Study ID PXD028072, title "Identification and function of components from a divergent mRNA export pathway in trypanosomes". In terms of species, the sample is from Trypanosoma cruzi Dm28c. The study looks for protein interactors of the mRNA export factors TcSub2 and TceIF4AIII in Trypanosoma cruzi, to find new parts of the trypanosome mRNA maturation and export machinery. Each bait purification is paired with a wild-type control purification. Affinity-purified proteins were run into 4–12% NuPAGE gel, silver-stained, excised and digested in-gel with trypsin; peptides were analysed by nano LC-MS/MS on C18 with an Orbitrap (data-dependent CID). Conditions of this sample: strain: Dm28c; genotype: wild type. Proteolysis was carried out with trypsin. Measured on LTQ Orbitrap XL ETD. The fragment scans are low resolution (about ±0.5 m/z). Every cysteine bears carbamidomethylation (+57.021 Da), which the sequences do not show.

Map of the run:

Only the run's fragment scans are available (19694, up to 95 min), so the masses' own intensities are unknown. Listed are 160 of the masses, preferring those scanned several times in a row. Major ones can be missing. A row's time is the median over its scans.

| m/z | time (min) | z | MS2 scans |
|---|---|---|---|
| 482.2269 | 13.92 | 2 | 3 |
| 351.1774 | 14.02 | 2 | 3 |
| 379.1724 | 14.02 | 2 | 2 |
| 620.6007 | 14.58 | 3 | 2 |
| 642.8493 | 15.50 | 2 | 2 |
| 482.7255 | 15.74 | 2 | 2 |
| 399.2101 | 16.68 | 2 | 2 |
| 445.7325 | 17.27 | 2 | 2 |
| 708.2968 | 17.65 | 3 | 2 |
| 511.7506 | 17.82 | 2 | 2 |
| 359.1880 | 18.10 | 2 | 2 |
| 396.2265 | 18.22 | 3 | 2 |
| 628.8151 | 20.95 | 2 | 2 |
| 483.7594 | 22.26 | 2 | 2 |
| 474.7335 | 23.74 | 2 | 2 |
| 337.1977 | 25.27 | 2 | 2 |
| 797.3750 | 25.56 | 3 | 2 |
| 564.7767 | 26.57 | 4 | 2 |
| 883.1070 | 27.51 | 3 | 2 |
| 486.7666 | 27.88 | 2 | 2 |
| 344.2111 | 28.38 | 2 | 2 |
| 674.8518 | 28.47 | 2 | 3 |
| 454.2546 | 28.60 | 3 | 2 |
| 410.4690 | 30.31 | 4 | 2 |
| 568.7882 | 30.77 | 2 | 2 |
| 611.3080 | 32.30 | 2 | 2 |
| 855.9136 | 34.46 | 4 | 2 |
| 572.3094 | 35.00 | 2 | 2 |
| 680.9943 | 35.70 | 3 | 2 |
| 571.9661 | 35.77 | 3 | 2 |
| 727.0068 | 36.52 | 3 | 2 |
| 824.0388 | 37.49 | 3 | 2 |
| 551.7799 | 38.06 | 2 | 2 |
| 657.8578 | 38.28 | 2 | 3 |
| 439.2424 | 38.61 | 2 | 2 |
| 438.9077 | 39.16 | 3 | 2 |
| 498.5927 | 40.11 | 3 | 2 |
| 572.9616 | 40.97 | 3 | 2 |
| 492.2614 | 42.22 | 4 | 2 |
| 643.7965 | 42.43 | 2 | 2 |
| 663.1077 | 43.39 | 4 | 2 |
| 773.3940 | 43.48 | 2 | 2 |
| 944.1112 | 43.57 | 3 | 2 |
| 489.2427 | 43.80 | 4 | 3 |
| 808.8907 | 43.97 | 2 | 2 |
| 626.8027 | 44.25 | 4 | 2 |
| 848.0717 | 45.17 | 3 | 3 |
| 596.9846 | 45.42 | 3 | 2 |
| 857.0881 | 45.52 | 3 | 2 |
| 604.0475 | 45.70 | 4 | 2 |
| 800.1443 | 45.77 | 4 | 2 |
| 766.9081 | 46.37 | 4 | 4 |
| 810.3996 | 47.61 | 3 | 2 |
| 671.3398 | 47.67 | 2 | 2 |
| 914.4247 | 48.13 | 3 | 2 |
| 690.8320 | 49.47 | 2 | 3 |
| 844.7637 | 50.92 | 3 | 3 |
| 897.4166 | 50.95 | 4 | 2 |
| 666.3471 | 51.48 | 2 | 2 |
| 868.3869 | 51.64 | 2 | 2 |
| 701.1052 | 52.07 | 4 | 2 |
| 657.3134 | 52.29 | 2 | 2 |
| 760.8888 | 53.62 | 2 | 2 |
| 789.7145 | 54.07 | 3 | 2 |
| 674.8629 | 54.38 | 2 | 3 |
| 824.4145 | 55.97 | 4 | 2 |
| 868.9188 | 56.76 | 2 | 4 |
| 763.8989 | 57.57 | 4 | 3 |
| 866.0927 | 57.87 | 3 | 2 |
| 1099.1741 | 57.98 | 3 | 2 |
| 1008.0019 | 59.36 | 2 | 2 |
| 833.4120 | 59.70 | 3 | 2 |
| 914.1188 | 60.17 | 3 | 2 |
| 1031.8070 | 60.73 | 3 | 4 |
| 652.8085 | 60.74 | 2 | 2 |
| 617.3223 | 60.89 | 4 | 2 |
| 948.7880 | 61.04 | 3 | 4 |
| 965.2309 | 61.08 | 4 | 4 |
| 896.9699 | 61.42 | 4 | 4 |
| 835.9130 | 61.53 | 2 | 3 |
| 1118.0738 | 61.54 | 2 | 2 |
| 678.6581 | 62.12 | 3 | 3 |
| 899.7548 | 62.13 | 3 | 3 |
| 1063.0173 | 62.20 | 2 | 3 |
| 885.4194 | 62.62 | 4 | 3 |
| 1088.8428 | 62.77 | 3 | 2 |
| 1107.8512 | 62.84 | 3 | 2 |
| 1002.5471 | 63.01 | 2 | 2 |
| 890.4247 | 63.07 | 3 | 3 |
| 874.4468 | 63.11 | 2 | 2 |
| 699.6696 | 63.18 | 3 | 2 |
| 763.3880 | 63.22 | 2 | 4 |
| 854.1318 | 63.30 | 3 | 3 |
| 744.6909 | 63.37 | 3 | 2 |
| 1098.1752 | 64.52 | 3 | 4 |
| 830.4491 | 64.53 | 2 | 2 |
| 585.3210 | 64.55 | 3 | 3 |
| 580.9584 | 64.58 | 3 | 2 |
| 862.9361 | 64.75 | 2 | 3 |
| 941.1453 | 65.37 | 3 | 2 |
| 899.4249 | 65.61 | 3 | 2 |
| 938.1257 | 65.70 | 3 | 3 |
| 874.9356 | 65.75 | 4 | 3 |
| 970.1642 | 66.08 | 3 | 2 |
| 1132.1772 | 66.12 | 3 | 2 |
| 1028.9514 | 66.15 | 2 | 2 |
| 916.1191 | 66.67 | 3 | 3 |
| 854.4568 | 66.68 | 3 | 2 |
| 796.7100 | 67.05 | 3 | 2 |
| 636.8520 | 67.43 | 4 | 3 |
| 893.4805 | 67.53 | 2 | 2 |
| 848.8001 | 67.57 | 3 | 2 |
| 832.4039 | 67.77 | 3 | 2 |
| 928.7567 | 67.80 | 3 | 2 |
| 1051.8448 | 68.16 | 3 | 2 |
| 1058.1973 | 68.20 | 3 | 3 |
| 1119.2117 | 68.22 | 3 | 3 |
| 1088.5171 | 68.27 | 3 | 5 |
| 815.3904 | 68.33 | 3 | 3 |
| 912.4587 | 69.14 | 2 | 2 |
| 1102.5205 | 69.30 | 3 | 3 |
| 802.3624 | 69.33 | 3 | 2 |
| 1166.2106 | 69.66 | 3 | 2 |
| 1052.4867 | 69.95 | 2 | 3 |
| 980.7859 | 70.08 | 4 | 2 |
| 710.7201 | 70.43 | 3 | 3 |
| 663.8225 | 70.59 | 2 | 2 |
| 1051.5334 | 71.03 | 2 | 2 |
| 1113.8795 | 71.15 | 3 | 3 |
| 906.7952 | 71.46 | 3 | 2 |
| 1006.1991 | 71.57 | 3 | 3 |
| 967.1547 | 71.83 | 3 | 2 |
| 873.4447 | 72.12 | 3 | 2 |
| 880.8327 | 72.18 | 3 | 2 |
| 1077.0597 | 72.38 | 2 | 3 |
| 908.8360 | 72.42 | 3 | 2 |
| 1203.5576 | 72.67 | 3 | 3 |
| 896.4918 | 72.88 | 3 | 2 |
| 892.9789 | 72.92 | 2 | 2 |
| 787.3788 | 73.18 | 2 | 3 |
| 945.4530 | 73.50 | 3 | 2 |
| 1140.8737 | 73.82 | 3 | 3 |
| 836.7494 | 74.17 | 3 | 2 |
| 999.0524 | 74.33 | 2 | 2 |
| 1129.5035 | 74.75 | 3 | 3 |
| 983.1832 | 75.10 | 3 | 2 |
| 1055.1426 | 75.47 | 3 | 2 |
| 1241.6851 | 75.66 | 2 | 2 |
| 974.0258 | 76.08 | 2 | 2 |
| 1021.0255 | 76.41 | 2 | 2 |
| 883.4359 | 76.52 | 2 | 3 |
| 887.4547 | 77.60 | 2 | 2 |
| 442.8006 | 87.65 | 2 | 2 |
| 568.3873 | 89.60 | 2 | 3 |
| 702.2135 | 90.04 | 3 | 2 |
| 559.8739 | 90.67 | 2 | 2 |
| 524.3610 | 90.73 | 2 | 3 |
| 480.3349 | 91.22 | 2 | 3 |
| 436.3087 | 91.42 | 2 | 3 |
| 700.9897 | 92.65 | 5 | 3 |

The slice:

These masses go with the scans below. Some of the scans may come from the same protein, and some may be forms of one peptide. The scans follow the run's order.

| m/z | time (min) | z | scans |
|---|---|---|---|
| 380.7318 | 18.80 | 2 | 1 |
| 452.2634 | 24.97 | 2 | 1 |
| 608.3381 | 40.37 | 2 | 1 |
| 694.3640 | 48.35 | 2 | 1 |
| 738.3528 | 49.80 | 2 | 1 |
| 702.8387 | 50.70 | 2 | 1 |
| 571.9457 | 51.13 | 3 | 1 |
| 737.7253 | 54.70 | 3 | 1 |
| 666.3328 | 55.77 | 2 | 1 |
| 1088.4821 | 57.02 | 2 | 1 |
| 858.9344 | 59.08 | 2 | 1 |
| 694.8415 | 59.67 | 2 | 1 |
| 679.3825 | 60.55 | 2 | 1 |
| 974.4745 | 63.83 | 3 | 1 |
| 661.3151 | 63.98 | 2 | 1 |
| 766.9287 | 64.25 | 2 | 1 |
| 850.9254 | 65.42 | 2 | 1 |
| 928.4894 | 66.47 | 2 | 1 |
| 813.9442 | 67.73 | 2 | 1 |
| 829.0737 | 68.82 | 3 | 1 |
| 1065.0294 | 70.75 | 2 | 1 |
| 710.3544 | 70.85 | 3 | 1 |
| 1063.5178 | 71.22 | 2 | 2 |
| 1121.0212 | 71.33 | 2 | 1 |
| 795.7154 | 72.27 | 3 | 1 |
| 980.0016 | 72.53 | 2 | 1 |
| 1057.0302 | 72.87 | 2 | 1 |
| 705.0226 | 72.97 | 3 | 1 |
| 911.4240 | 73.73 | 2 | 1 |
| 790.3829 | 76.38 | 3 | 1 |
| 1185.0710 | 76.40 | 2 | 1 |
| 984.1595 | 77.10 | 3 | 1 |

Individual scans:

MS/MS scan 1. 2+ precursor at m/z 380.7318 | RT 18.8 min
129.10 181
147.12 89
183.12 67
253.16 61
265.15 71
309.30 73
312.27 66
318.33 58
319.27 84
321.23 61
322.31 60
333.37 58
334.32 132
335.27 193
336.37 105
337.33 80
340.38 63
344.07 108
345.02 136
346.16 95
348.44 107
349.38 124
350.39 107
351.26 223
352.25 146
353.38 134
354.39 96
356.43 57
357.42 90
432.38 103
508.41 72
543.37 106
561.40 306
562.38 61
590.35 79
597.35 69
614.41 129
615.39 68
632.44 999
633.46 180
Peptide: KAELTAK - 99%
Protein: Calpain cysteine peptidase (TCDM_09422, V5BA05)
Peaks accounted for: 129.10 [y1-H2O], 147.12 [y1], 183.12 [b2-NH3], 312.27 [b3-NH3], 319.27 [y3], 432.38 [y4], 543.37 [b5], 561.40 [y5], 562.38 [y5 iso1], 597.35 [b6-NH3], 614.41 [b6], 632.44 [y6], 633.46 [y6 iso1]

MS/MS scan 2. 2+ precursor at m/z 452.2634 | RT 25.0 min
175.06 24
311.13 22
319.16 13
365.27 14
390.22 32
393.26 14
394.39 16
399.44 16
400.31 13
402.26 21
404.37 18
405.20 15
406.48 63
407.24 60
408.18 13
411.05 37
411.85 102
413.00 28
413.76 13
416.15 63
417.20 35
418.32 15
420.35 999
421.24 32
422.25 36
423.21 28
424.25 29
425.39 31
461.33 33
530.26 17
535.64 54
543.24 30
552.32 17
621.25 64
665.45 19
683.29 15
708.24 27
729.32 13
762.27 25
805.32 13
Peptide: none found

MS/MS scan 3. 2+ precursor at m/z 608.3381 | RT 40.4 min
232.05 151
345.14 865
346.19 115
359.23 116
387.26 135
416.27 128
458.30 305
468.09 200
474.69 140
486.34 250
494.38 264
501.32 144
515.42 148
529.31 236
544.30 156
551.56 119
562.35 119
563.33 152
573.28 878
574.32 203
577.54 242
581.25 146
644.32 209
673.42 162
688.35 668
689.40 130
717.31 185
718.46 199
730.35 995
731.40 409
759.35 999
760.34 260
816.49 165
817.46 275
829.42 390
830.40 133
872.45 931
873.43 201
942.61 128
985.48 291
Peptide: TTALVGENAIAR - 50%; else TTALVGENALAR - 50%
These differ only by I and L, which have the same mass.
Protein: Ubiquitin-activating enzyme e1 (TCDM_08968, V5BB41)
Peaks accounted for (first sequence): 359.23 [y3], 387.26 [b4], 458.30 [a5], 486.34 [b5], 544.30 [y5], 644.32 [a7], 673.42 [y6], 730.35 [y7], 731.40 [y7 iso1], 829.42 [y8], 830.40 [y8 iso1], 942.61 [y9]

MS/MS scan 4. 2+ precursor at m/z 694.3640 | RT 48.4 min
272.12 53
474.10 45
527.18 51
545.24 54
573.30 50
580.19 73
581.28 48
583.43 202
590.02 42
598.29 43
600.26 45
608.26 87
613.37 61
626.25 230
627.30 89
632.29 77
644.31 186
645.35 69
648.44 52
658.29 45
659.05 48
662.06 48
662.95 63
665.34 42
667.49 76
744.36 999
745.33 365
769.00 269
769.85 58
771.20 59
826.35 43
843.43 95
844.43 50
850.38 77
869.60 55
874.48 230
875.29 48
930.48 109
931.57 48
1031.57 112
Peptide: VAGETSVPEFVPR - 99%
Protein: Ubiquitin-activating enzyme e1 (TCDM_08968, V5BB41)
Peaks accounted for: 272.12 [y2], 527.18 [b6-H2O], 545.24 [b6], 626.25 [b7-H2O], 627.30 [b7-H2O iso1], 644.31 [b7], 645.35 [b7 iso1], 744.36 [y6], 745.33 [y6 iso1], 826.35 [y7-NH3], 843.43 [y7], 844.43 [y7 iso1], 930.48 [y8], 931.57 [y8 iso1], 1031.57 [y9]

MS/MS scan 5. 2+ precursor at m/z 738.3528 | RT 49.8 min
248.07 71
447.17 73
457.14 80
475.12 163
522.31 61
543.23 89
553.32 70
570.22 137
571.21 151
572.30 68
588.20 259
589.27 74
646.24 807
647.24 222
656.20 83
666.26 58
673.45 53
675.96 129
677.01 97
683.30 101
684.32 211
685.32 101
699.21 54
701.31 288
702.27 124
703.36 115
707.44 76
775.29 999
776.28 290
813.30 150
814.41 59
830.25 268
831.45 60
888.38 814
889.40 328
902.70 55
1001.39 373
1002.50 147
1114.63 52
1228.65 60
Peptide: SCNLLIEPEMNR - 99%
Protein: Calpain cysteine peptidase (TCDM_09422, V5BA05)
Peaks accounted for: 248.07 [b2], 447.17 [a4], 457.14 [b4-H2O], 475.12 [b4], 570.22 [b5-H2O], 571.21 [b5-NH3], 572.30 [b5-NH3 iso1], 588.20 [b5], 589.27 [b5 iso1], 646.24 [y5], 647.24 [y5 iso1], 673.45 [a6], 683.30 [b6-H2O], 684.32 [b6-NH3], 685.32 [b6-NH3 iso1], 701.31 [b6], 702.27 [b6 iso1], 775.29 [y6], 776.28 [y6 iso1], 813.30 [b7-NH3], 814.41 [b7-NH3 iso1], 830.25 [b7], 831.45 [b7 iso1], 888.38 [y7], 889.40 [y7 iso1], 1001.39 [y8], 1002.50 [y8 iso1], 1114.63 [y9], 1228.65 [y10]

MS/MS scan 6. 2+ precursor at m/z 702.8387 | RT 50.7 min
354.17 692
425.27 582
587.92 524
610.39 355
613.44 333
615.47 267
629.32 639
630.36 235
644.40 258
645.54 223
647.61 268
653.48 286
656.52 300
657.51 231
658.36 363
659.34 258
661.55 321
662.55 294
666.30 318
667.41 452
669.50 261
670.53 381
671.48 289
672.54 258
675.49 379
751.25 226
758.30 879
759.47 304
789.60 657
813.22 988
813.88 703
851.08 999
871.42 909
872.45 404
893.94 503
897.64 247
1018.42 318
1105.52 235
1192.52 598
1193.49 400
Peptide: VLSSFIEDM[Oxidation]YGK - 99%
Protein: Histone H2B (TCDM_14237, V5D812)
Peaks accounted for: 629.32 [y5], 630.36 [y5 iso1], 644.40 [y11-H2O²⁺], 653.48 [y11²⁺], 758.30 [y6], 759.47 [y6 iso1], 871.42 [y7], 872.45 [y7 iso1], 1018.42 [y8], 1105.52 [y9], 1192.52 [y10], 1193.49 [y10 iso1]

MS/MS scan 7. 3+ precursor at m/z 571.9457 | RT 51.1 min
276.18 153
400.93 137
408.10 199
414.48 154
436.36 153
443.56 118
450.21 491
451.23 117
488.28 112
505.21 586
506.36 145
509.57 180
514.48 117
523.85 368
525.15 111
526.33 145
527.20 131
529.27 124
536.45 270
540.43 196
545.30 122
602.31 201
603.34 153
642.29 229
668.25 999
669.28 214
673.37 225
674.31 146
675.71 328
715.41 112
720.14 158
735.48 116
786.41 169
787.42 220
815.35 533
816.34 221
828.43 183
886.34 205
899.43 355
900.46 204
Peptide: IAKDDVWAFYNDTR - 90%
Protein: Calpain cysteine peptidase (TCDM_09422, V5BA05)
Peaks accounted for: 276.18 [y2], 443.56 [y7²⁺], 450.21 [b8²⁺], 505.21 [y4], 506.36 [y4 iso1], 523.85 [b9²⁺], 642.29 [b6], 668.25 [y5], 669.28 [y5 iso1], 720.14 [b12²⁺], 815.35 [y6], 816.34 [y6 iso1], 828.43 [b7], 886.34 [y7], 899.43 [b8], 900.46 [b8 iso1]

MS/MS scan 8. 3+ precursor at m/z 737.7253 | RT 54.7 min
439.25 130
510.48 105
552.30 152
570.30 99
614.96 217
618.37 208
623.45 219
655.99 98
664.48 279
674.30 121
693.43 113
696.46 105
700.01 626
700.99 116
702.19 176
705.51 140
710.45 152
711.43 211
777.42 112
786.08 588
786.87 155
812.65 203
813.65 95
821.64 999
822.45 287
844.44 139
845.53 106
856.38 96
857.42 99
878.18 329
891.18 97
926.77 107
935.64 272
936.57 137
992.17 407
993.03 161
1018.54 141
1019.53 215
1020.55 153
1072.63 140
Peptide: EVLDIATAAVRPGVATDEIDR - 99%
Protein: Methionine aminopeptidase (TCDM_00560, V5DTM6)
Peaks accounted for: 439.25 [b4-H2O], 552.30 [b5-H2O], 570.30 [b5 or b11²⁺], 614.96 [y11²⁺], 664.48 [y12²⁺], 700.01 [y13²⁺], 786.08 [y15²⁺], 821.64 [y16²⁺], 878.18 [y17²⁺], 935.64 [y18²⁺], 992.17 [y19²⁺], 1072.63 [y10]

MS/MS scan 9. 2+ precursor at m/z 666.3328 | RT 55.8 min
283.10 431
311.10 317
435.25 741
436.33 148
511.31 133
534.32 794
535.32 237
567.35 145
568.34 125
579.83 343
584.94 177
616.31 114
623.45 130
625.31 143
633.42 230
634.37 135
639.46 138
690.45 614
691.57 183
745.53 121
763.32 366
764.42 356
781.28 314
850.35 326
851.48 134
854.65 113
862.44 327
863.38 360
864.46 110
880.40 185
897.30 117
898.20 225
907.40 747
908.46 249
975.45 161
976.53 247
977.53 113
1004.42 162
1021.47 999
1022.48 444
Peptide: YFNGCGVVFLR - 99%
Protein: Calpain cysteine peptidase (TCDM_09422, V5BA05)
Peaks accounted for: 283.10 [a2], 311.10 [b2], 435.25 [y3], 436.33 [y3 iso1], 511.31 [y9²⁺], 534.32 [y4], 535.32 [y4 iso1], 584.94 [y10²⁺], 616.31 [y5-NH3], 633.42 [y5], 690.45 [y6], 691.57 [y6 iso1], 781.28 [b7-NH3], 850.35 [y7], 851.48 [y7 iso1], 880.40 [b8-NH3], 897.30 [b8], 907.40 [y8], 908.46 [y8 iso1], 1004.42 [y9-NH3], 1021.47 [y9], 1022.48 [y9 iso1]

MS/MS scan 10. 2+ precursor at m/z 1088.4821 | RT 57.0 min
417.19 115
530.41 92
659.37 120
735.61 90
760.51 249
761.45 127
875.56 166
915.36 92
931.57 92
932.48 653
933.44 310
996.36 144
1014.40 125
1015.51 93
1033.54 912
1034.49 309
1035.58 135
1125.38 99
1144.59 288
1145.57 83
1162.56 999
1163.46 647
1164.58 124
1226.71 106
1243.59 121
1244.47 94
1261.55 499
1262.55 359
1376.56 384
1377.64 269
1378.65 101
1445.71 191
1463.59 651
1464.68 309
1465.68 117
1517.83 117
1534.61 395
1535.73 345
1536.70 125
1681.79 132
Peptide: YDESFASDVETGDTELIER - 99%
Protein: Calpain cysteine peptidase (TCDM_09422, V5BA05)
Peaks accounted for: 417.19 [y3], 530.41 [y4], 659.37 [y5], 760.51 [y6], 761.45 [y6 iso1], 875.56 [y7], 915.36 [b8], 932.48 [y8], 933.44 [y8 iso1], 996.36 [b9-H2O], 1014.40 [b9], 1015.51 [b9 iso1], 1033.54 [y9], 1034.49 [y9 iso1], 1125.38 [b10-H2O], 1144.59 [y10-H2O], 1145.57 [y10-H2O iso1], 1162.56 [y10], 1163.46 [y10 iso1], 1243.59 [y11-H2O], 1261.55 [y11], 1262.55 [y11 iso1], 1376.56 [y12], 1377.64 [y12 iso1], 1445.71 [y13-H2O], 1463.59 [y13], 1464.68 [y13 iso1], 1517.83 [b14 or y14-NH3], 1534.61 [y14], 1535.73 [y14 iso1], 1681.79 [y15]

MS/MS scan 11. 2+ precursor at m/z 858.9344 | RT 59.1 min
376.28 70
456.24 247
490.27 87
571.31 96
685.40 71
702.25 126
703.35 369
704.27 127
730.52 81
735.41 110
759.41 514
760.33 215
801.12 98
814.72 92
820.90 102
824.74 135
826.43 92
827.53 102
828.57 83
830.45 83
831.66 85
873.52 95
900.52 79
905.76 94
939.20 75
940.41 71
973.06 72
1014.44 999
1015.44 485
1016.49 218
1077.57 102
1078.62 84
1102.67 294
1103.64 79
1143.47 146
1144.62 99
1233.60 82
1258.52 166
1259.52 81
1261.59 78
Peptide: VVFLDEPSAGMDPIAR - 99%
Protein: Putative ABC transporter (C3747_37g4, A0A2V2X060)
Peaks accounted for: 456.24 [y4], 571.31 [y5], 685.40 [b6-H2O], 702.25 [y6], 703.35 [b6], 704.27 [b6 iso1], 759.41 [y7], 760.33 [y7 iso1], 830.45 [y8], 900.52 [y9-NH3], 1014.44 [y10], 1143.47 [y11], 1144.62 [y11 iso1], 1258.52 [y12], 1259.52 [y12 iso1], 1261.59 [b12]

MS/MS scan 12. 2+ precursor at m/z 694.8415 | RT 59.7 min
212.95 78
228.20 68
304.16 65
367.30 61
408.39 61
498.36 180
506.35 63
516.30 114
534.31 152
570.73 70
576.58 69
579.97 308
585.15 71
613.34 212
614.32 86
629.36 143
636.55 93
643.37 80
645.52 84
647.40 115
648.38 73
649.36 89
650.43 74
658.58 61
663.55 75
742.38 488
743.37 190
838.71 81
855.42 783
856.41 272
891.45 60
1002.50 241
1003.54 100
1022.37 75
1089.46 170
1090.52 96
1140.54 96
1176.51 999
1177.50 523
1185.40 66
Against scan 6, the neutral mass is about 15.99 Da lighter. Shifted by that mass: scan 6's y5 to 613.34, y6 to 742.38, y7 to 855.42, y8 to 1002.50, y9 to 1089.46.
Peptide: VLSSFIEDMYGK - 99%
Protein: Histone H2B (TCDM_14237, V5D812)
Peaks accounted for: 367.30 [y3], 498.36 [y4], 506.35 [a5], 516.30 [b5-H2O], 534.31 [b5], 579.97 [y10-H2O²⁺], 613.34 [y5], 614.32 [y5 iso1], 629.36 [b6-H2O], 636.55 [y11-H2O²⁺], 645.52 [y11²⁺], 647.40 [b6], 742.38 [y6], 743.37 [y6 iso1], 855.42 [y7], 856.41 [y7 iso1], 891.45 [b8], 1002.50 [y8], 1003.54 [y8 iso1], 1022.37 [b9], 1089.46 [y9], 1090.52 [y9 iso1], 1176.51 [y10], 1177.50 [y10 iso1]

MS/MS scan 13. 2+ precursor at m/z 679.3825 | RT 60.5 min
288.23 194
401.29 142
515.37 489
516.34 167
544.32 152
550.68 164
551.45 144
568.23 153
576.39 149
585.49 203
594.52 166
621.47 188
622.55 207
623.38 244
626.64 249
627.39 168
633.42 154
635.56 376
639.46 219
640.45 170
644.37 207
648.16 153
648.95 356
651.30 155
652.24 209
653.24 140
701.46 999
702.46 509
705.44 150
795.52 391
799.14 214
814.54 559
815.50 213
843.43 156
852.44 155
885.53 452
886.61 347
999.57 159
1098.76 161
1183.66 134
Peptide: VASSQAIWNLIR - 99%
Protein: Putative ABC transporter (C3747_37g4, A0A2V2X060)
Peaks accounted for: 288.23 [y2], 401.29 [y3], 515.37 [y4], 516.34 [y4 iso1], 544.32 [b6], 585.49 [y10-H2O²⁺], 594.52 [y10²⁺], 639.46 [b7-H2O], 701.46 [y5], 702.46 [y5 iso1], 814.54 [y6], 815.50 [y6 iso1], 843.43 [b8], 885.53 [y7], 1183.66 [b11]

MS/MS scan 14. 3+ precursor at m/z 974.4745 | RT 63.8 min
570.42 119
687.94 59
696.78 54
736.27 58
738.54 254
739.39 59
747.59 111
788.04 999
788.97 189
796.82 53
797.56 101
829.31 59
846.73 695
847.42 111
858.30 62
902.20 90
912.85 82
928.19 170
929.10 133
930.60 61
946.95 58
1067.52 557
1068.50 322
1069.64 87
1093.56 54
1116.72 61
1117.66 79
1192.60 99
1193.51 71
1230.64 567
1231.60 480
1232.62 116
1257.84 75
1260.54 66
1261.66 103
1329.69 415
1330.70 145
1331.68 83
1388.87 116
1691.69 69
Peptide: VNQVESSGEYVAETVVYPTETVMYVK - 90%
Protein: Calpain cysteine peptidase (TCDM_09422, V5BA05)
Peaks accounted for: 570.42 [b5], 687.94 [b13-H2O²⁺], 696.78 [b13²⁺], 738.54 [b14-H2O²⁺], 747.59 [b14²⁺], 788.04 [b15-H2O²⁺], 796.82 [b15²⁺], 846.73 [b16²⁺], 928.19 [b17²⁺], 930.60 [b9], 1067.52 [y9], 1068.50 [y9 iso1], 1093.56 [b10], 1192.60 [b11], 1193.51 [b11 iso1], 1230.64 [y10], 1231.60 [y10 iso1], 1329.69 [y11], 1330.70 [y11 iso1], 1691.69 [b16]

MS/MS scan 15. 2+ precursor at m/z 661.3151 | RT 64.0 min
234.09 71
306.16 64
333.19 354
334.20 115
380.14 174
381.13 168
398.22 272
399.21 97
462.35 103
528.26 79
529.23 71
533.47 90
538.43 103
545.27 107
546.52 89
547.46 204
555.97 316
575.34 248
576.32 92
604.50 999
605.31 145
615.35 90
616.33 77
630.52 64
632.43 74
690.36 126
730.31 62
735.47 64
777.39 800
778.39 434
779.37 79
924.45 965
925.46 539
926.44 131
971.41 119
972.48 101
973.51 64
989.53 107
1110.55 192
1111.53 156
Peptide: NPWFSDLEWK - 99%
Protein: Calpain cysteine peptidase (TCDM_09422, V5BA05)
Peaks accounted for: 333.19 [y2], 380.14 [b3-H2O], 398.22 [b3], 399.21 [b3 iso1], 462.35 [y3], 528.26 [b4-NH3], 545.27 [b4], 555.97 [y8²⁺], 575.34 [y4], 576.32 [y4 iso1], 604.50 [y9²⁺], 615.35 [b5-NH3], 632.43 [b5], 690.36 [y5], 730.31 [b6-NH3], 777.39 [y6], 778.39 [y6 iso1], 924.45 [y7], 925.46 [y7 iso1], 971.41 [b8-H2O], 989.53 [b8], 1110.55 [y8], 1111.53 [y8 iso1]

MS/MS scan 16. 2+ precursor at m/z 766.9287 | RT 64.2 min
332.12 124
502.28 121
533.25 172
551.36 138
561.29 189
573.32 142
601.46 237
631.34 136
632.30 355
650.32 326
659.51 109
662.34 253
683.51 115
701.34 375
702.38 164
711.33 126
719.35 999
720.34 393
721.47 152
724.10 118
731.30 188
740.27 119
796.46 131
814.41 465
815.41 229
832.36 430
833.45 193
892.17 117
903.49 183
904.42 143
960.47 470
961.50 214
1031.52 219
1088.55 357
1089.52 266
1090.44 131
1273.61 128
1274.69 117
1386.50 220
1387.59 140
Peptide: AFIIGAGALGCELIK - 99%
Protein: Ubiquitin-activating enzyme e1 (TCDM_08968, V5BB41)
Peaks accounted for: 332.12 [b3], 502.28 [b5 or y4], 573.32 [b6], 601.46 [y12²⁺], 662.34 [y5], 701.34 [b8], 702.38 [b8 iso1], 719.35 [y6], 720.34 [y6 iso1], 731.30 [y14²⁺], 796.46 [b9-H2O], 814.41 [b9], 832.36 [y7], 833.45 [y7 iso1], 903.49 [y8], 960.47 [y9], 961.50 [y9 iso1], 1031.52 [y10 or b11], 1088.55 [y11], 1089.52 [y11 iso1], 1273.61 [b13], 1274.69 [b13 iso1]

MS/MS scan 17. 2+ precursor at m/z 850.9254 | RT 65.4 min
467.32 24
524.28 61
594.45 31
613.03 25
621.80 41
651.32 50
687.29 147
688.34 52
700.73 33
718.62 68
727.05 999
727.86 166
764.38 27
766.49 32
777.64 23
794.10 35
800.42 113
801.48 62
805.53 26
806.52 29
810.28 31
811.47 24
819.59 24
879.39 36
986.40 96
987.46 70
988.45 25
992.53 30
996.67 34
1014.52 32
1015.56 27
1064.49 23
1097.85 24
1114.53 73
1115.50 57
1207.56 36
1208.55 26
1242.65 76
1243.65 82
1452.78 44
Peptide: FTPIQQWLYYDAR - 99%
Protein: Ubiquitin-activating enzyme e1 (TCDM_08968, V5BB41)
Peaks accounted for: 524.28 [y4], 621.80 [y9²⁺], 687.29 [y5], 688.34 [y5 iso1], 727.05 [y11²⁺], 777.64 [y12²⁺], 800.42 [y6], 801.48 [y6 iso1], 986.40 [y7], 987.46 [y7 iso1], 996.67 [b8-H2O], 1014.52 [b8], 1114.53 [y8], 1115.50 [y8 iso1], 1242.65 [y9], 1452.78 [y11]

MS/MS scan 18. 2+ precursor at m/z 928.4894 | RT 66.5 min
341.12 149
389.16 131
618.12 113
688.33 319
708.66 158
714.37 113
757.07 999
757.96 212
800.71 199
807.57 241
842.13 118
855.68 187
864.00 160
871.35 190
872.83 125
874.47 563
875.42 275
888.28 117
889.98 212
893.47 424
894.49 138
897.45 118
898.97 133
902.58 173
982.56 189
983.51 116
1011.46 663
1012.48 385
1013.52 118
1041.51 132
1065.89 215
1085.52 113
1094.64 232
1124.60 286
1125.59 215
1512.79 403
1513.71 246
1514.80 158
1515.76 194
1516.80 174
Peptide: [Acetyl]-SLTPYQLHWSEALIR - 99%
Protein: Nrap protein domain-containing protein (C3747_150g53, A0A2V2W755)
Peaks accounted for: 688.33 [y6], 708.66 [y11²⁺], 714.37 [b6-H2O], 757.07 [y12²⁺], 807.57 [y13²⁺], 864.00 [y14²⁺], 874.47 [y7], 875.42 [y7 iso1], 982.56 [b8], 983.51 [b8 iso1], 1011.46 [y8], 1012.48 [y8 iso1], 1124.60 [y9], 1125.59 [y9 iso1], 1512.79 [y12], 1513.71 [y12 iso1]

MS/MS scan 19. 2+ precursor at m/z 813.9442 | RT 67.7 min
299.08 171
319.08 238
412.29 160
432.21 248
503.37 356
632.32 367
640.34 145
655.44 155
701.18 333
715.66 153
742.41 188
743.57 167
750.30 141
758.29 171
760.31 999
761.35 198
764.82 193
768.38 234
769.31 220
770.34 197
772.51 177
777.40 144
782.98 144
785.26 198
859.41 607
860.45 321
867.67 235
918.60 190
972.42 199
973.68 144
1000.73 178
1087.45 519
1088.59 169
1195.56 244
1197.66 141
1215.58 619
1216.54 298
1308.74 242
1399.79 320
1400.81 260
Peptide: VQAIQDLVQEALGSR - 99%
Protein: Nrap protein domain-containing protein (C3747_150g53, A0A2V2W755)
Peaks accounted for: 299.08 [b3], 319.08 [y3], 412.29 [b4], 432.21 [y4], 503.37 [y5], 632.32 [y6], 655.44 [b6], 742.41 [y7-H2O], 750.30 [b7-H2O], 760.31 [y7], 761.35 [y7 iso1], 764.82 [y14²⁺], 768.38 [b7], 859.41 [y8], 860.45 [y8 iso1], 972.42 [y9], 1087.45 [y10], 1088.59 [y10 iso1], 1195.56 [b11], 1197.66 [y11-H2O], 1215.58 [y11], 1216.54 [y11 iso1], 1308.74 [b12], 1399.79 [y13], 1400.81 [y13 iso1]

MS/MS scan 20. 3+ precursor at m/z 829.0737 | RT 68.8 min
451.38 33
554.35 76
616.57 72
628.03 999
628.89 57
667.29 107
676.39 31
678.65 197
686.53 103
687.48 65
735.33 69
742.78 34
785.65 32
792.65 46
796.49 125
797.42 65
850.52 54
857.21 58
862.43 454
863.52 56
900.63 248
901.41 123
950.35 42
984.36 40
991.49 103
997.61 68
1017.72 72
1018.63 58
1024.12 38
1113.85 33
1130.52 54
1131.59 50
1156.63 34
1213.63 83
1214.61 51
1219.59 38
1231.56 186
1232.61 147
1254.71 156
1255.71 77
Peptide: IGAPTFVSEDITPCFDNGLLYR - 99%
Protein: Calpain cysteine peptidase (TCDM_09422, V5BA05)
Peaks accounted for: 451.38 [y3], 616.57 [b12²⁺], 628.03 [y10²⁺], 678.65 [y11²⁺], 686.53 [b7], 792.65 [y13²⁺], 850.52 [y7], 857.21 [y14²⁺], 900.63 [y15²⁺], 950.35 [y16²⁺], 997.61 [y8], 1017.72 [b10], 1018.63 [b10 iso1], 1130.52 [b11], 1213.63 [b12-H2O], 1214.61 [b12-H2O iso1], 1231.56 [b12], 1232.61 [b12 iso1], 1254.71 [y10], 1255.71 [y10 iso1]

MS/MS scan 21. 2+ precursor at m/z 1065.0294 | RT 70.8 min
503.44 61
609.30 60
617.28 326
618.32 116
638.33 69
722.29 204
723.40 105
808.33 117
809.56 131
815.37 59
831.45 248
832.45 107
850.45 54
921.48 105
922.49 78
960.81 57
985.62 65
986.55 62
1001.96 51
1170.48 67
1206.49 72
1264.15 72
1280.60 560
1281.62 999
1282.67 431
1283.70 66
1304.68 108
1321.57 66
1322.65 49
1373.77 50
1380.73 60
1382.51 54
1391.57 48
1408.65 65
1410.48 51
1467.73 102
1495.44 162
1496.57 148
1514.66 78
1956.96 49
Peptide: IM[Oxidation]SDEASVPYVIGLFTNEK - 60%; else anything else - 40%
Protein: Calpain cysteine peptidase (TCDM_09422, V5BA05), if the peptide is right
Peaks accounted for: 638.33 [y5], 722.29 [a7], 808.33 [y7], 831.45 [b8-H2O], 832.45 [b8-H2O iso1], 921.48 [y8], 922.49 [y8 iso1], 1280.60 [y11], 1321.57 [b12], 1322.65 [b12 iso1]

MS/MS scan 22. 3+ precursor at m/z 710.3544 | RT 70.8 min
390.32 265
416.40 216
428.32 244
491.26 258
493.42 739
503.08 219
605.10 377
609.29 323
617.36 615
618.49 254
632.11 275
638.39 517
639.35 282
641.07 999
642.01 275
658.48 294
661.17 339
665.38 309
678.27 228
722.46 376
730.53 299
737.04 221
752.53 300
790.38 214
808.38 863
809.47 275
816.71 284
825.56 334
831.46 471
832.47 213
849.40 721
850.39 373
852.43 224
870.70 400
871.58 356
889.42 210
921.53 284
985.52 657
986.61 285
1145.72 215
Peptide: IM[Oxidation]SDEASVPYVIGLFTNEK - 90%
Protein: Calpain cysteine peptidase (TCDM_09422, V5BA05)
Peaks accounted for: 390.32 [y3], 491.26 [y4], 605.10 [b11²⁺], 632.11 [y11-H2O²⁺], 638.39 [y5], 639.35 [y5 iso1], 641.07 [y11²⁺], 661.17 [b12²⁺], 790.38 [y7-H2O], 808.38 [y7], 809.47 [y7 iso1], 849.40 [b8], 850.39 [b8 iso1], 870.70 [b16²⁺], 921.53 [y8]

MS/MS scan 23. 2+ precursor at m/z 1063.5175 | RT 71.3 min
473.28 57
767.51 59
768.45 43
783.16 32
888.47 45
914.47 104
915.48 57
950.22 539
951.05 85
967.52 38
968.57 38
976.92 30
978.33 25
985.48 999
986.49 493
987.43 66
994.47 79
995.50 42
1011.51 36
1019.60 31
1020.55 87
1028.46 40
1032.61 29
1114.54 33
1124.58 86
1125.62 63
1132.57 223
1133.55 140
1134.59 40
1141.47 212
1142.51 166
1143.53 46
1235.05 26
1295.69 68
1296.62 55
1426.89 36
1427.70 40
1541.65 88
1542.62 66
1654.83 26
Peptide: NIPFIDMYFPPNQDSISK - 90%
Protein: Calpain cysteine peptidase (TCDM_09422, V5BA05)
Peaks accounted for: 888.47 [y8], 950.22 [y16²⁺], 967.52 [y9-H2O], 968.57 [y9-NH3], 985.48 [y9], 986.49 [y9 iso1], 994.47 [b8], 995.50 [b8 iso1], 1114.54 [y10-H2O], 1124.58 [b9-NH3], 1125.62 [b9-NH3 iso1], 1132.57 [y10], 1133.55 [y10 iso1], 1141.47 [b9], 1142.51 [b9 iso1], 1295.69 [y11], 1296.62 [y11 iso1], 1541.65 [y13], 1542.62 [y13 iso1], 1654.83 [y14]

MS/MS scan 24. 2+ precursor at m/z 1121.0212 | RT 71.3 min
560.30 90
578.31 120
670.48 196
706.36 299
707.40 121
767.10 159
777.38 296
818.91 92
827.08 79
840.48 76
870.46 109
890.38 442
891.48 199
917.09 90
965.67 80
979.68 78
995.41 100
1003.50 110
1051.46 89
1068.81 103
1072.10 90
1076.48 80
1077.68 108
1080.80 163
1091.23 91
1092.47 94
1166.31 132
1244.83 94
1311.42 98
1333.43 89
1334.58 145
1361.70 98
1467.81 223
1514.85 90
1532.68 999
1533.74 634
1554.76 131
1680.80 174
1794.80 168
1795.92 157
Peptide: EFAVDFPTDDTILAECLER - 90%
Protein: Calpain cysteine peptidase (TCDM_09422, V5BA05)
Peaks accounted for: 560.30 [y4-NH3], 706.36 [y5], 707.40 [y5 iso1], 767.10 [y13²⁺], 777.38 [y6], 840.48 [y14²⁺], 890.38 [y7], 891.48 [y7 iso1], 1003.50 [y8], 1334.58 [y11], 1532.68 [y13], 1533.74 [y13 iso1], 1794.80 [y15], 1795.92 [y15 iso1]

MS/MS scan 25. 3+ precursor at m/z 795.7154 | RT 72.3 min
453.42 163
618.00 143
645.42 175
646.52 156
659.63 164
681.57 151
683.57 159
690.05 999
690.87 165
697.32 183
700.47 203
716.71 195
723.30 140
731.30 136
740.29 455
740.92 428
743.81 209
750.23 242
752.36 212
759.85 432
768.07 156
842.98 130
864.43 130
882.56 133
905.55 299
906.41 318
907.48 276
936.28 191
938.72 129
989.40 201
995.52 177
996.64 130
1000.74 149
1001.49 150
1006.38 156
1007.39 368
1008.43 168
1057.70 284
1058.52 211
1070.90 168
Peptide: DVGM[Oxidation]LCTLTPECSPYFLLPR - 90%
Protein: Calpain cysteine peptidase (TCDM_09422, V5BA05)
Peaks accounted for: 453.42 [y7²⁺], 645.42 [y5], 690.05 [y11²⁺], 697.32 [b12²⁺], 740.29 [y12²⁺], 905.55 [y7], 906.41 [b8], 989.40 [b9-H2O], 1007.39 [b9], 1008.43 [b9 iso1], 1057.70 [y17²⁺ or b18²⁺]

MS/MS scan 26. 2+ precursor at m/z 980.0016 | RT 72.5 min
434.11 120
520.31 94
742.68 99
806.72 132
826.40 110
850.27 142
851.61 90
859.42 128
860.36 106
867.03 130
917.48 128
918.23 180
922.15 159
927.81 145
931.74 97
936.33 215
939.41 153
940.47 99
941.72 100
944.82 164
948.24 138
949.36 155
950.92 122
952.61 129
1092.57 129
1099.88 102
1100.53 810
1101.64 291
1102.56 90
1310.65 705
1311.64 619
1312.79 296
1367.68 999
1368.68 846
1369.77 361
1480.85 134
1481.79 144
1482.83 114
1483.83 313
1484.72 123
Peptide: FEAMLGPIPVEMLEASPK - 90%
Protein: Serine/threonine protein kinase (TCDM_06460, V5AWK7)
Peaks accounted for: 806.72 [y15²⁺], 859.42 [b8], 1100.53 [y10], 1101.64 [y10 iso1], 1310.65 [y12], 1311.64 [y12 iso1], 1367.68 [y13], 1368.68 [y13 iso1], 1480.85 [y14], 1481.79 [y14 iso1]

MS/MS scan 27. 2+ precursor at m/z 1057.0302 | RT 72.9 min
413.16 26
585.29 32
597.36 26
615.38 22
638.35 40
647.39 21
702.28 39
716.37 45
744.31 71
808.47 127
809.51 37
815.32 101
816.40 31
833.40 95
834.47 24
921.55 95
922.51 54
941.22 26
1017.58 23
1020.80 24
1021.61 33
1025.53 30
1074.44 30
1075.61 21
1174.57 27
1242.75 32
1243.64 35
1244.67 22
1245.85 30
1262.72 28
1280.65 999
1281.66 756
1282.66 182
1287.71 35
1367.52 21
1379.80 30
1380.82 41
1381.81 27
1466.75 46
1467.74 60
Against scan 22, this peptide measures about 16.00 Da lighter. Recurring here: scan 22's y5, y7 and y8. Shifted by that mass: that scan's b8 to 833.40.
Peptide: IMSDEASVPYVIGLFTNEK - 90%
Protein: Calpain cysteine peptidase (TCDM_09422, V5BA05)
Peaks accounted for: 638.35 [y5], 647.39 [b6], 716.37 [b7-H2O], 808.47 [y7], 809.51 [y7 iso1], 815.32 [b8-H2O], 833.40 [b8], 834.47 [b8 iso1], 921.55 [y8], 922.51 [y8 iso1], 1174.57 [b11-H2O], 1262.72 [y11-H2O], 1280.65 [y11], 1281.66 [y11 iso1], 1287.71 [b12-H2O], 1379.80 [y12], 1466.75 [y13]

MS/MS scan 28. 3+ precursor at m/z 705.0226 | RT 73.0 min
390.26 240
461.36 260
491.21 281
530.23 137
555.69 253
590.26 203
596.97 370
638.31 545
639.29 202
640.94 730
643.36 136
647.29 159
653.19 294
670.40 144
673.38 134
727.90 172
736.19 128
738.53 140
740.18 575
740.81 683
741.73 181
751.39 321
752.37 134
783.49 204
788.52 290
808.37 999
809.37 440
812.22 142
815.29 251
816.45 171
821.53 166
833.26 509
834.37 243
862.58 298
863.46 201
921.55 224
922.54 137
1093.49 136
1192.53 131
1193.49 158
Same neutral mass as scan 27, in a different charge state and at about the same time. Recurring here: scan 27's b6, y5, y7 and y8.
Peptide: IMSDEASVPYVIGLFTNEK - 99%
Protein: Calpain cysteine peptidase (TCDM_09422, V5BA05)
Peaks accounted for: 390.26 [y3], 461.36 [y8²⁺], 491.21 [y4], 596.97 [b11²⁺], 638.31 [y5], 639.29 [y5 iso1], 640.94 [y11²⁺], 647.29 [b6], 653.19 [b12²⁺], 738.53 [b14²⁺], 751.39 [y6], 752.37 [y6 iso1], 808.37 [y7], 809.37 [y7 iso1], 812.22 [b15²⁺], 815.29 [b8-H2O], 816.45 [b8-H2O iso1], 862.58 [b16²⁺], 921.55 [y8], 922.54 [y8 iso1], 1093.49 [b10], 1192.53 [b11]

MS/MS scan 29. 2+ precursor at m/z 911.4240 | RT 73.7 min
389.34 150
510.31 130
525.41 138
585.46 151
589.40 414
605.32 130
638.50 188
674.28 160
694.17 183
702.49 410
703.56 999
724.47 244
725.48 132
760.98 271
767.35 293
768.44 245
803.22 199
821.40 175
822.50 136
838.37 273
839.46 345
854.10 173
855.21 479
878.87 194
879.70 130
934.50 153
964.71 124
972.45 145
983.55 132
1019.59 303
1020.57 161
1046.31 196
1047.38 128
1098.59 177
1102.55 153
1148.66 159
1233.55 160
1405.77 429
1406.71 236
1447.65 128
Peptide: SVDDPCEMWISILEK - 99%
Protein: Calpain cysteine peptidase (TCDM_09422, V5BA05)
Peaks accounted for: 389.34 [y3], 510.31 [y8²⁺], 589.40 [y5], 674.28 [b6], 702.49 [y6], 703.56 [y11²⁺], 760.98 [y12²⁺], 803.22 [b7], 934.50 [b8], 1019.59 [y8], 1020.57 [y8 iso1], 1148.66 [y9], 1233.55 [b10], 1405.77 [y11], 1406.71 [y11 iso1]

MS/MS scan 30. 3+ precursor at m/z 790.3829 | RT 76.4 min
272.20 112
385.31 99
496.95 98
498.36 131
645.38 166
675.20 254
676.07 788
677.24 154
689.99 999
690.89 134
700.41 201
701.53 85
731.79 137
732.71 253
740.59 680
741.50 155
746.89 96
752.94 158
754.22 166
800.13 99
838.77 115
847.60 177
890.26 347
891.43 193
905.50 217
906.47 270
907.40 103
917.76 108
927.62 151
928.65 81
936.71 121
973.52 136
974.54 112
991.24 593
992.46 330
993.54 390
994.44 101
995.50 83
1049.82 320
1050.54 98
Compared with scan 25, this peptide measures about 16.00 Da lighter. Recurring here: scan 25's y5, y7, y11²⁺ and y12²⁺. Moved by the same mass: that scan's b8 to 890.26, b9 to 991.24.
Peptide: DVGMLCTLTPECSPYFLLPR - 99%
Protein: Calpain cysteine peptidase (TCDM_09422, V5BA05)
Peaks accounted for: 272.20 [y2 or b3], 385.31 [y3], 496.95 [y8²⁺], 498.36 [y4], 645.38 [y5], 676.07 [b6], 677.24 [b6 iso1], 689.99 [y11²⁺], 732.71 [b13²⁺], 740.59 [y12²⁺], 847.60 [y14²⁺], 890.26 [b8], 891.43 [b8 iso1], 905.50 [y7], 927.62 [y15²⁺ or b16-H2O²⁺], 936.71 [b16²⁺], 991.24 [b9], 1049.82 [y17²⁺ or b18²⁺]

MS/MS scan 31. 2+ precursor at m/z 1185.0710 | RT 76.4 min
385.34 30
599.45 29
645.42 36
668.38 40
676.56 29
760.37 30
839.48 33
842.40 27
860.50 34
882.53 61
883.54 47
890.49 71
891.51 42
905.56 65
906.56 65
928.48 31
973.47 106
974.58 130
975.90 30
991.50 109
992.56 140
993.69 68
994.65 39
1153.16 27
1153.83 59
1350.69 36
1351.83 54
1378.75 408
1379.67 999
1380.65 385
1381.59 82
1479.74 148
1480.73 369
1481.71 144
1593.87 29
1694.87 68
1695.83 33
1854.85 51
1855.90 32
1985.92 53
The same neutral mass as scan 30, at another charge and at about the same time. Shared peaks include scan 30's b8, b9, y3, y5 and y7.
Peptide: DVGMLCTLTPECSPYFLLPR - 90%
Protein: Calpain cysteine peptidase (TCDM_09422, V5BA05)
Peaks accounted for: 385.34 [y3], 645.42 [y5], 760.37 [b7-NH3], 890.49 [b8], 891.51 [b8 iso1], 905.56 [y7], 973.47 [b9-H2O], 974.58 [y8-H2O], 991.50 [b9], 992.56 [y8], 993.69 [y8 iso1], 1378.75 [y11], 1479.74 [y12], 1854.85 [b16-NH3], 1855.90 [b16-NH3 iso1]

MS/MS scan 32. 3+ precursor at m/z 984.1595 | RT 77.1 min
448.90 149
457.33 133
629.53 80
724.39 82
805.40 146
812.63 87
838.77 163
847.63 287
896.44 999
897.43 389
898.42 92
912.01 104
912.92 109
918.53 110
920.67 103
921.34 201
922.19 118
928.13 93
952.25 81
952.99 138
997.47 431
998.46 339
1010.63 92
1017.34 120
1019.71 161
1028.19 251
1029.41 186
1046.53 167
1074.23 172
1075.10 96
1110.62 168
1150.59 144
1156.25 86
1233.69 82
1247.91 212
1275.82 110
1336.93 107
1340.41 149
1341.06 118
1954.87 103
Peptide: IM[Oxidation]DSGTAILQDLGTNFFLTPQDVGQPR - 90%
Protein: Ubiquitin-activating enzyme e1 (TCDM_08968, V5BB41)
Peaks accounted for: 448.90 [y8²⁺], 457.33 [y4], 629.53 [y11²⁺], 805.40 [b8], 838.77 [y15²⁺ or b16-H2O²⁺], 847.63 [b16²⁺], 896.44 [y8], 897.43 [y8 iso1], 912.01 [b17-H2O²⁺], 918.53 [b9], 921.34 [b17²⁺], 952.99 [y17²⁺], 997.47 [y9], 998.46 [y9 iso1], 1017.34 [y18²⁺], 1028.19 [b19²⁺], 1046.53 [b10], 1110.62 [y10], 1247.91 [b23²⁺], 1336.93 [y25-H2O²⁺], 1340.41 [b25²⁺]

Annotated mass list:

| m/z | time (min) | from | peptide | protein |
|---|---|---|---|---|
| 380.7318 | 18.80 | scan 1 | KAELTAK | Calpain cysteine peptidase (V5BA05) |
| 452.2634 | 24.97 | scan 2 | unassigned | - |
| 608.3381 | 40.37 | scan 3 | TTALVGENAIAR (I or L uncertain) | Ubiquitin-activating enzyme e1 (V5BB41) |
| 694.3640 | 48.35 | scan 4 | VAGETSVPEFVPR | Ubiquitin-activating enzyme e1 (V5BB41) |
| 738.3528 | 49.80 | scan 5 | SCNLLIEPEMNR | Calpain cysteine peptidase (V5BA05) |
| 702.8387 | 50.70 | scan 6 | VLSSFIEDM[Oxidation]YGK | Histone H2B (V5D812) |
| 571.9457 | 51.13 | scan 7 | IAKDDVWAFYNDTR | Calpain cysteine peptidase (V5BA05) |
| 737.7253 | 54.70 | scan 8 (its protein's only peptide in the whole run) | EVLDIATAAVRPGVATDEIDR | Methionine aminopeptidase (V5DTM6) (rests on one peptide) |
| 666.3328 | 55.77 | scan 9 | YFNGCGVVFLR | Calpain cysteine peptidase (V5BA05) |
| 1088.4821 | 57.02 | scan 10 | YDESFASDVETGDTELIER | Calpain cysteine peptidase (V5BA05) |
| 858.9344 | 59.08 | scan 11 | VVFLDEPSAGMDPIAR | Putative ABC transporter (A0A2V2X060) |
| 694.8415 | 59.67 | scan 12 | VLSSFIEDMYGK | Histone H2B (V5D812) |
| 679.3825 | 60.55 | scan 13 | VASSQAIWNLIR | Putative ABC transporter (A0A2V2X060) |
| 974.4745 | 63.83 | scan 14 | VNQVESSGEYVAETVVYPTETVMYVK | Calpain cysteine peptidase (V5BA05) |
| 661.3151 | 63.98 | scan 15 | NPWFSDLEWK | Calpain cysteine peptidase (V5BA05) |
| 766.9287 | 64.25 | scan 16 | AFIIGAGALGCELIK | Ubiquitin-activating enzyme e1 (V5BB41) |
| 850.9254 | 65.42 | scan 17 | FTPIQQWLYYDAR | Ubiquitin-activating enzyme e1 (V5BB41) |
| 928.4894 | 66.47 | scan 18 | [Acetyl]-SLTPYQLHWSEALIR | Nrap protein domain-containing protein (A0A2V2W755) |
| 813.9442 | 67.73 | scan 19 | VQAIQDLVQEALGSR | Nrap protein domain-containing protein (A0A2V2W755) |
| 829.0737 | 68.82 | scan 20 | IGAPTFVSEDITPCFDNGLLYR | Calpain cysteine peptidase (V5BA05) |
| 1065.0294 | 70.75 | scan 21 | IM[Oxidation]SDEASVPYVIGLFTNEK (uncertain) | Calpain cysteine peptidase (V5BA05), if the peptide is right |
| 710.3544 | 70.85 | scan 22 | IM[Oxidation]SDEASVPYVIGLFTNEK | Calpain cysteine peptidase (V5BA05) |
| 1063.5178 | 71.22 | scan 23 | NIPFIDMYFPPNQDSISK | Calpain cysteine peptidase (V5BA05) |
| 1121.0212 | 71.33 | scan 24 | EFAVDFPTDDTILAECLER | Calpain cysteine peptidase (V5BA05) |
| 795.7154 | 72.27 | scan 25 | DVGM[Oxidation]LCTLTPECSPYFLLPR | Calpain cysteine peptidase (V5BA05) |
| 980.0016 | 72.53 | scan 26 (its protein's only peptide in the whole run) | FEAMLGPIPVEMLEASPK | Serine/threonine protein kinase (V5AWK7) (rests on one peptide) |
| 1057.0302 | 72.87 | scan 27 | IMSDEASVPYVIGLFTNEK | Calpain cysteine peptidase (V5BA05) |
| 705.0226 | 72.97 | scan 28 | IMSDEASVPYVIGLFTNEK | Calpain cysteine peptidase (V5BA05) |
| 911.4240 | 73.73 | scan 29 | SVDDPCEMWISILEK | Calpain cysteine peptidase (V5BA05) |
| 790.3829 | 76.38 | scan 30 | DVGMLCTLTPECSPYFLLPR | Calpain cysteine peptidase (V5BA05) |
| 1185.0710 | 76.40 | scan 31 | DVGMLCTLTPECSPYFLLPR | Calpain cysteine peptidase (V5BA05) |
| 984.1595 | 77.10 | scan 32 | IM[Oxidation]DSGTAILQDLGTNFFLTPQDVGQPR | Ubiquitin-activating enzyme e1 (V5BB41) |

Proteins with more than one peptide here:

- Scans 1, 5, 7, 9, 10, 14, 15, 20, 22, 23, 24, 25, 27, 28, 29, 30 and 31: 13 peptides of Calpain cysteine peptidase (TCDM_09422, V5BA05). These scans cover residues 57-92, 116-141, 167-178, 181-217, 288-294, 332-346, 378-396, 456-465, 505-515 and 606-644 of its 665 residues. Scan 21 may belong here too.
- Scans 3, 4, 16, 17 and 32: 5 peptides of Ubiquitin-activating enzyme e1 (TCDM_08968, V5BB41). These scans cover residues 57-83, 124-135, 386-398, 442-456 and 756-768 of its 1038 residues.
- Scans 11 and 13: 2 peptides of Putative ABC transporter (C3747_37g4, A0A2V2X060). These scans cover residues 843-854 and 1599-1614 of its 1767 residues.
- Scans 18 and 19: 2 peptides of Nrap protein domain-containing protein (C3747_150g53, A0A2V2W755). These scans cover residues 2-16 and 433-447 of its 1210 residues.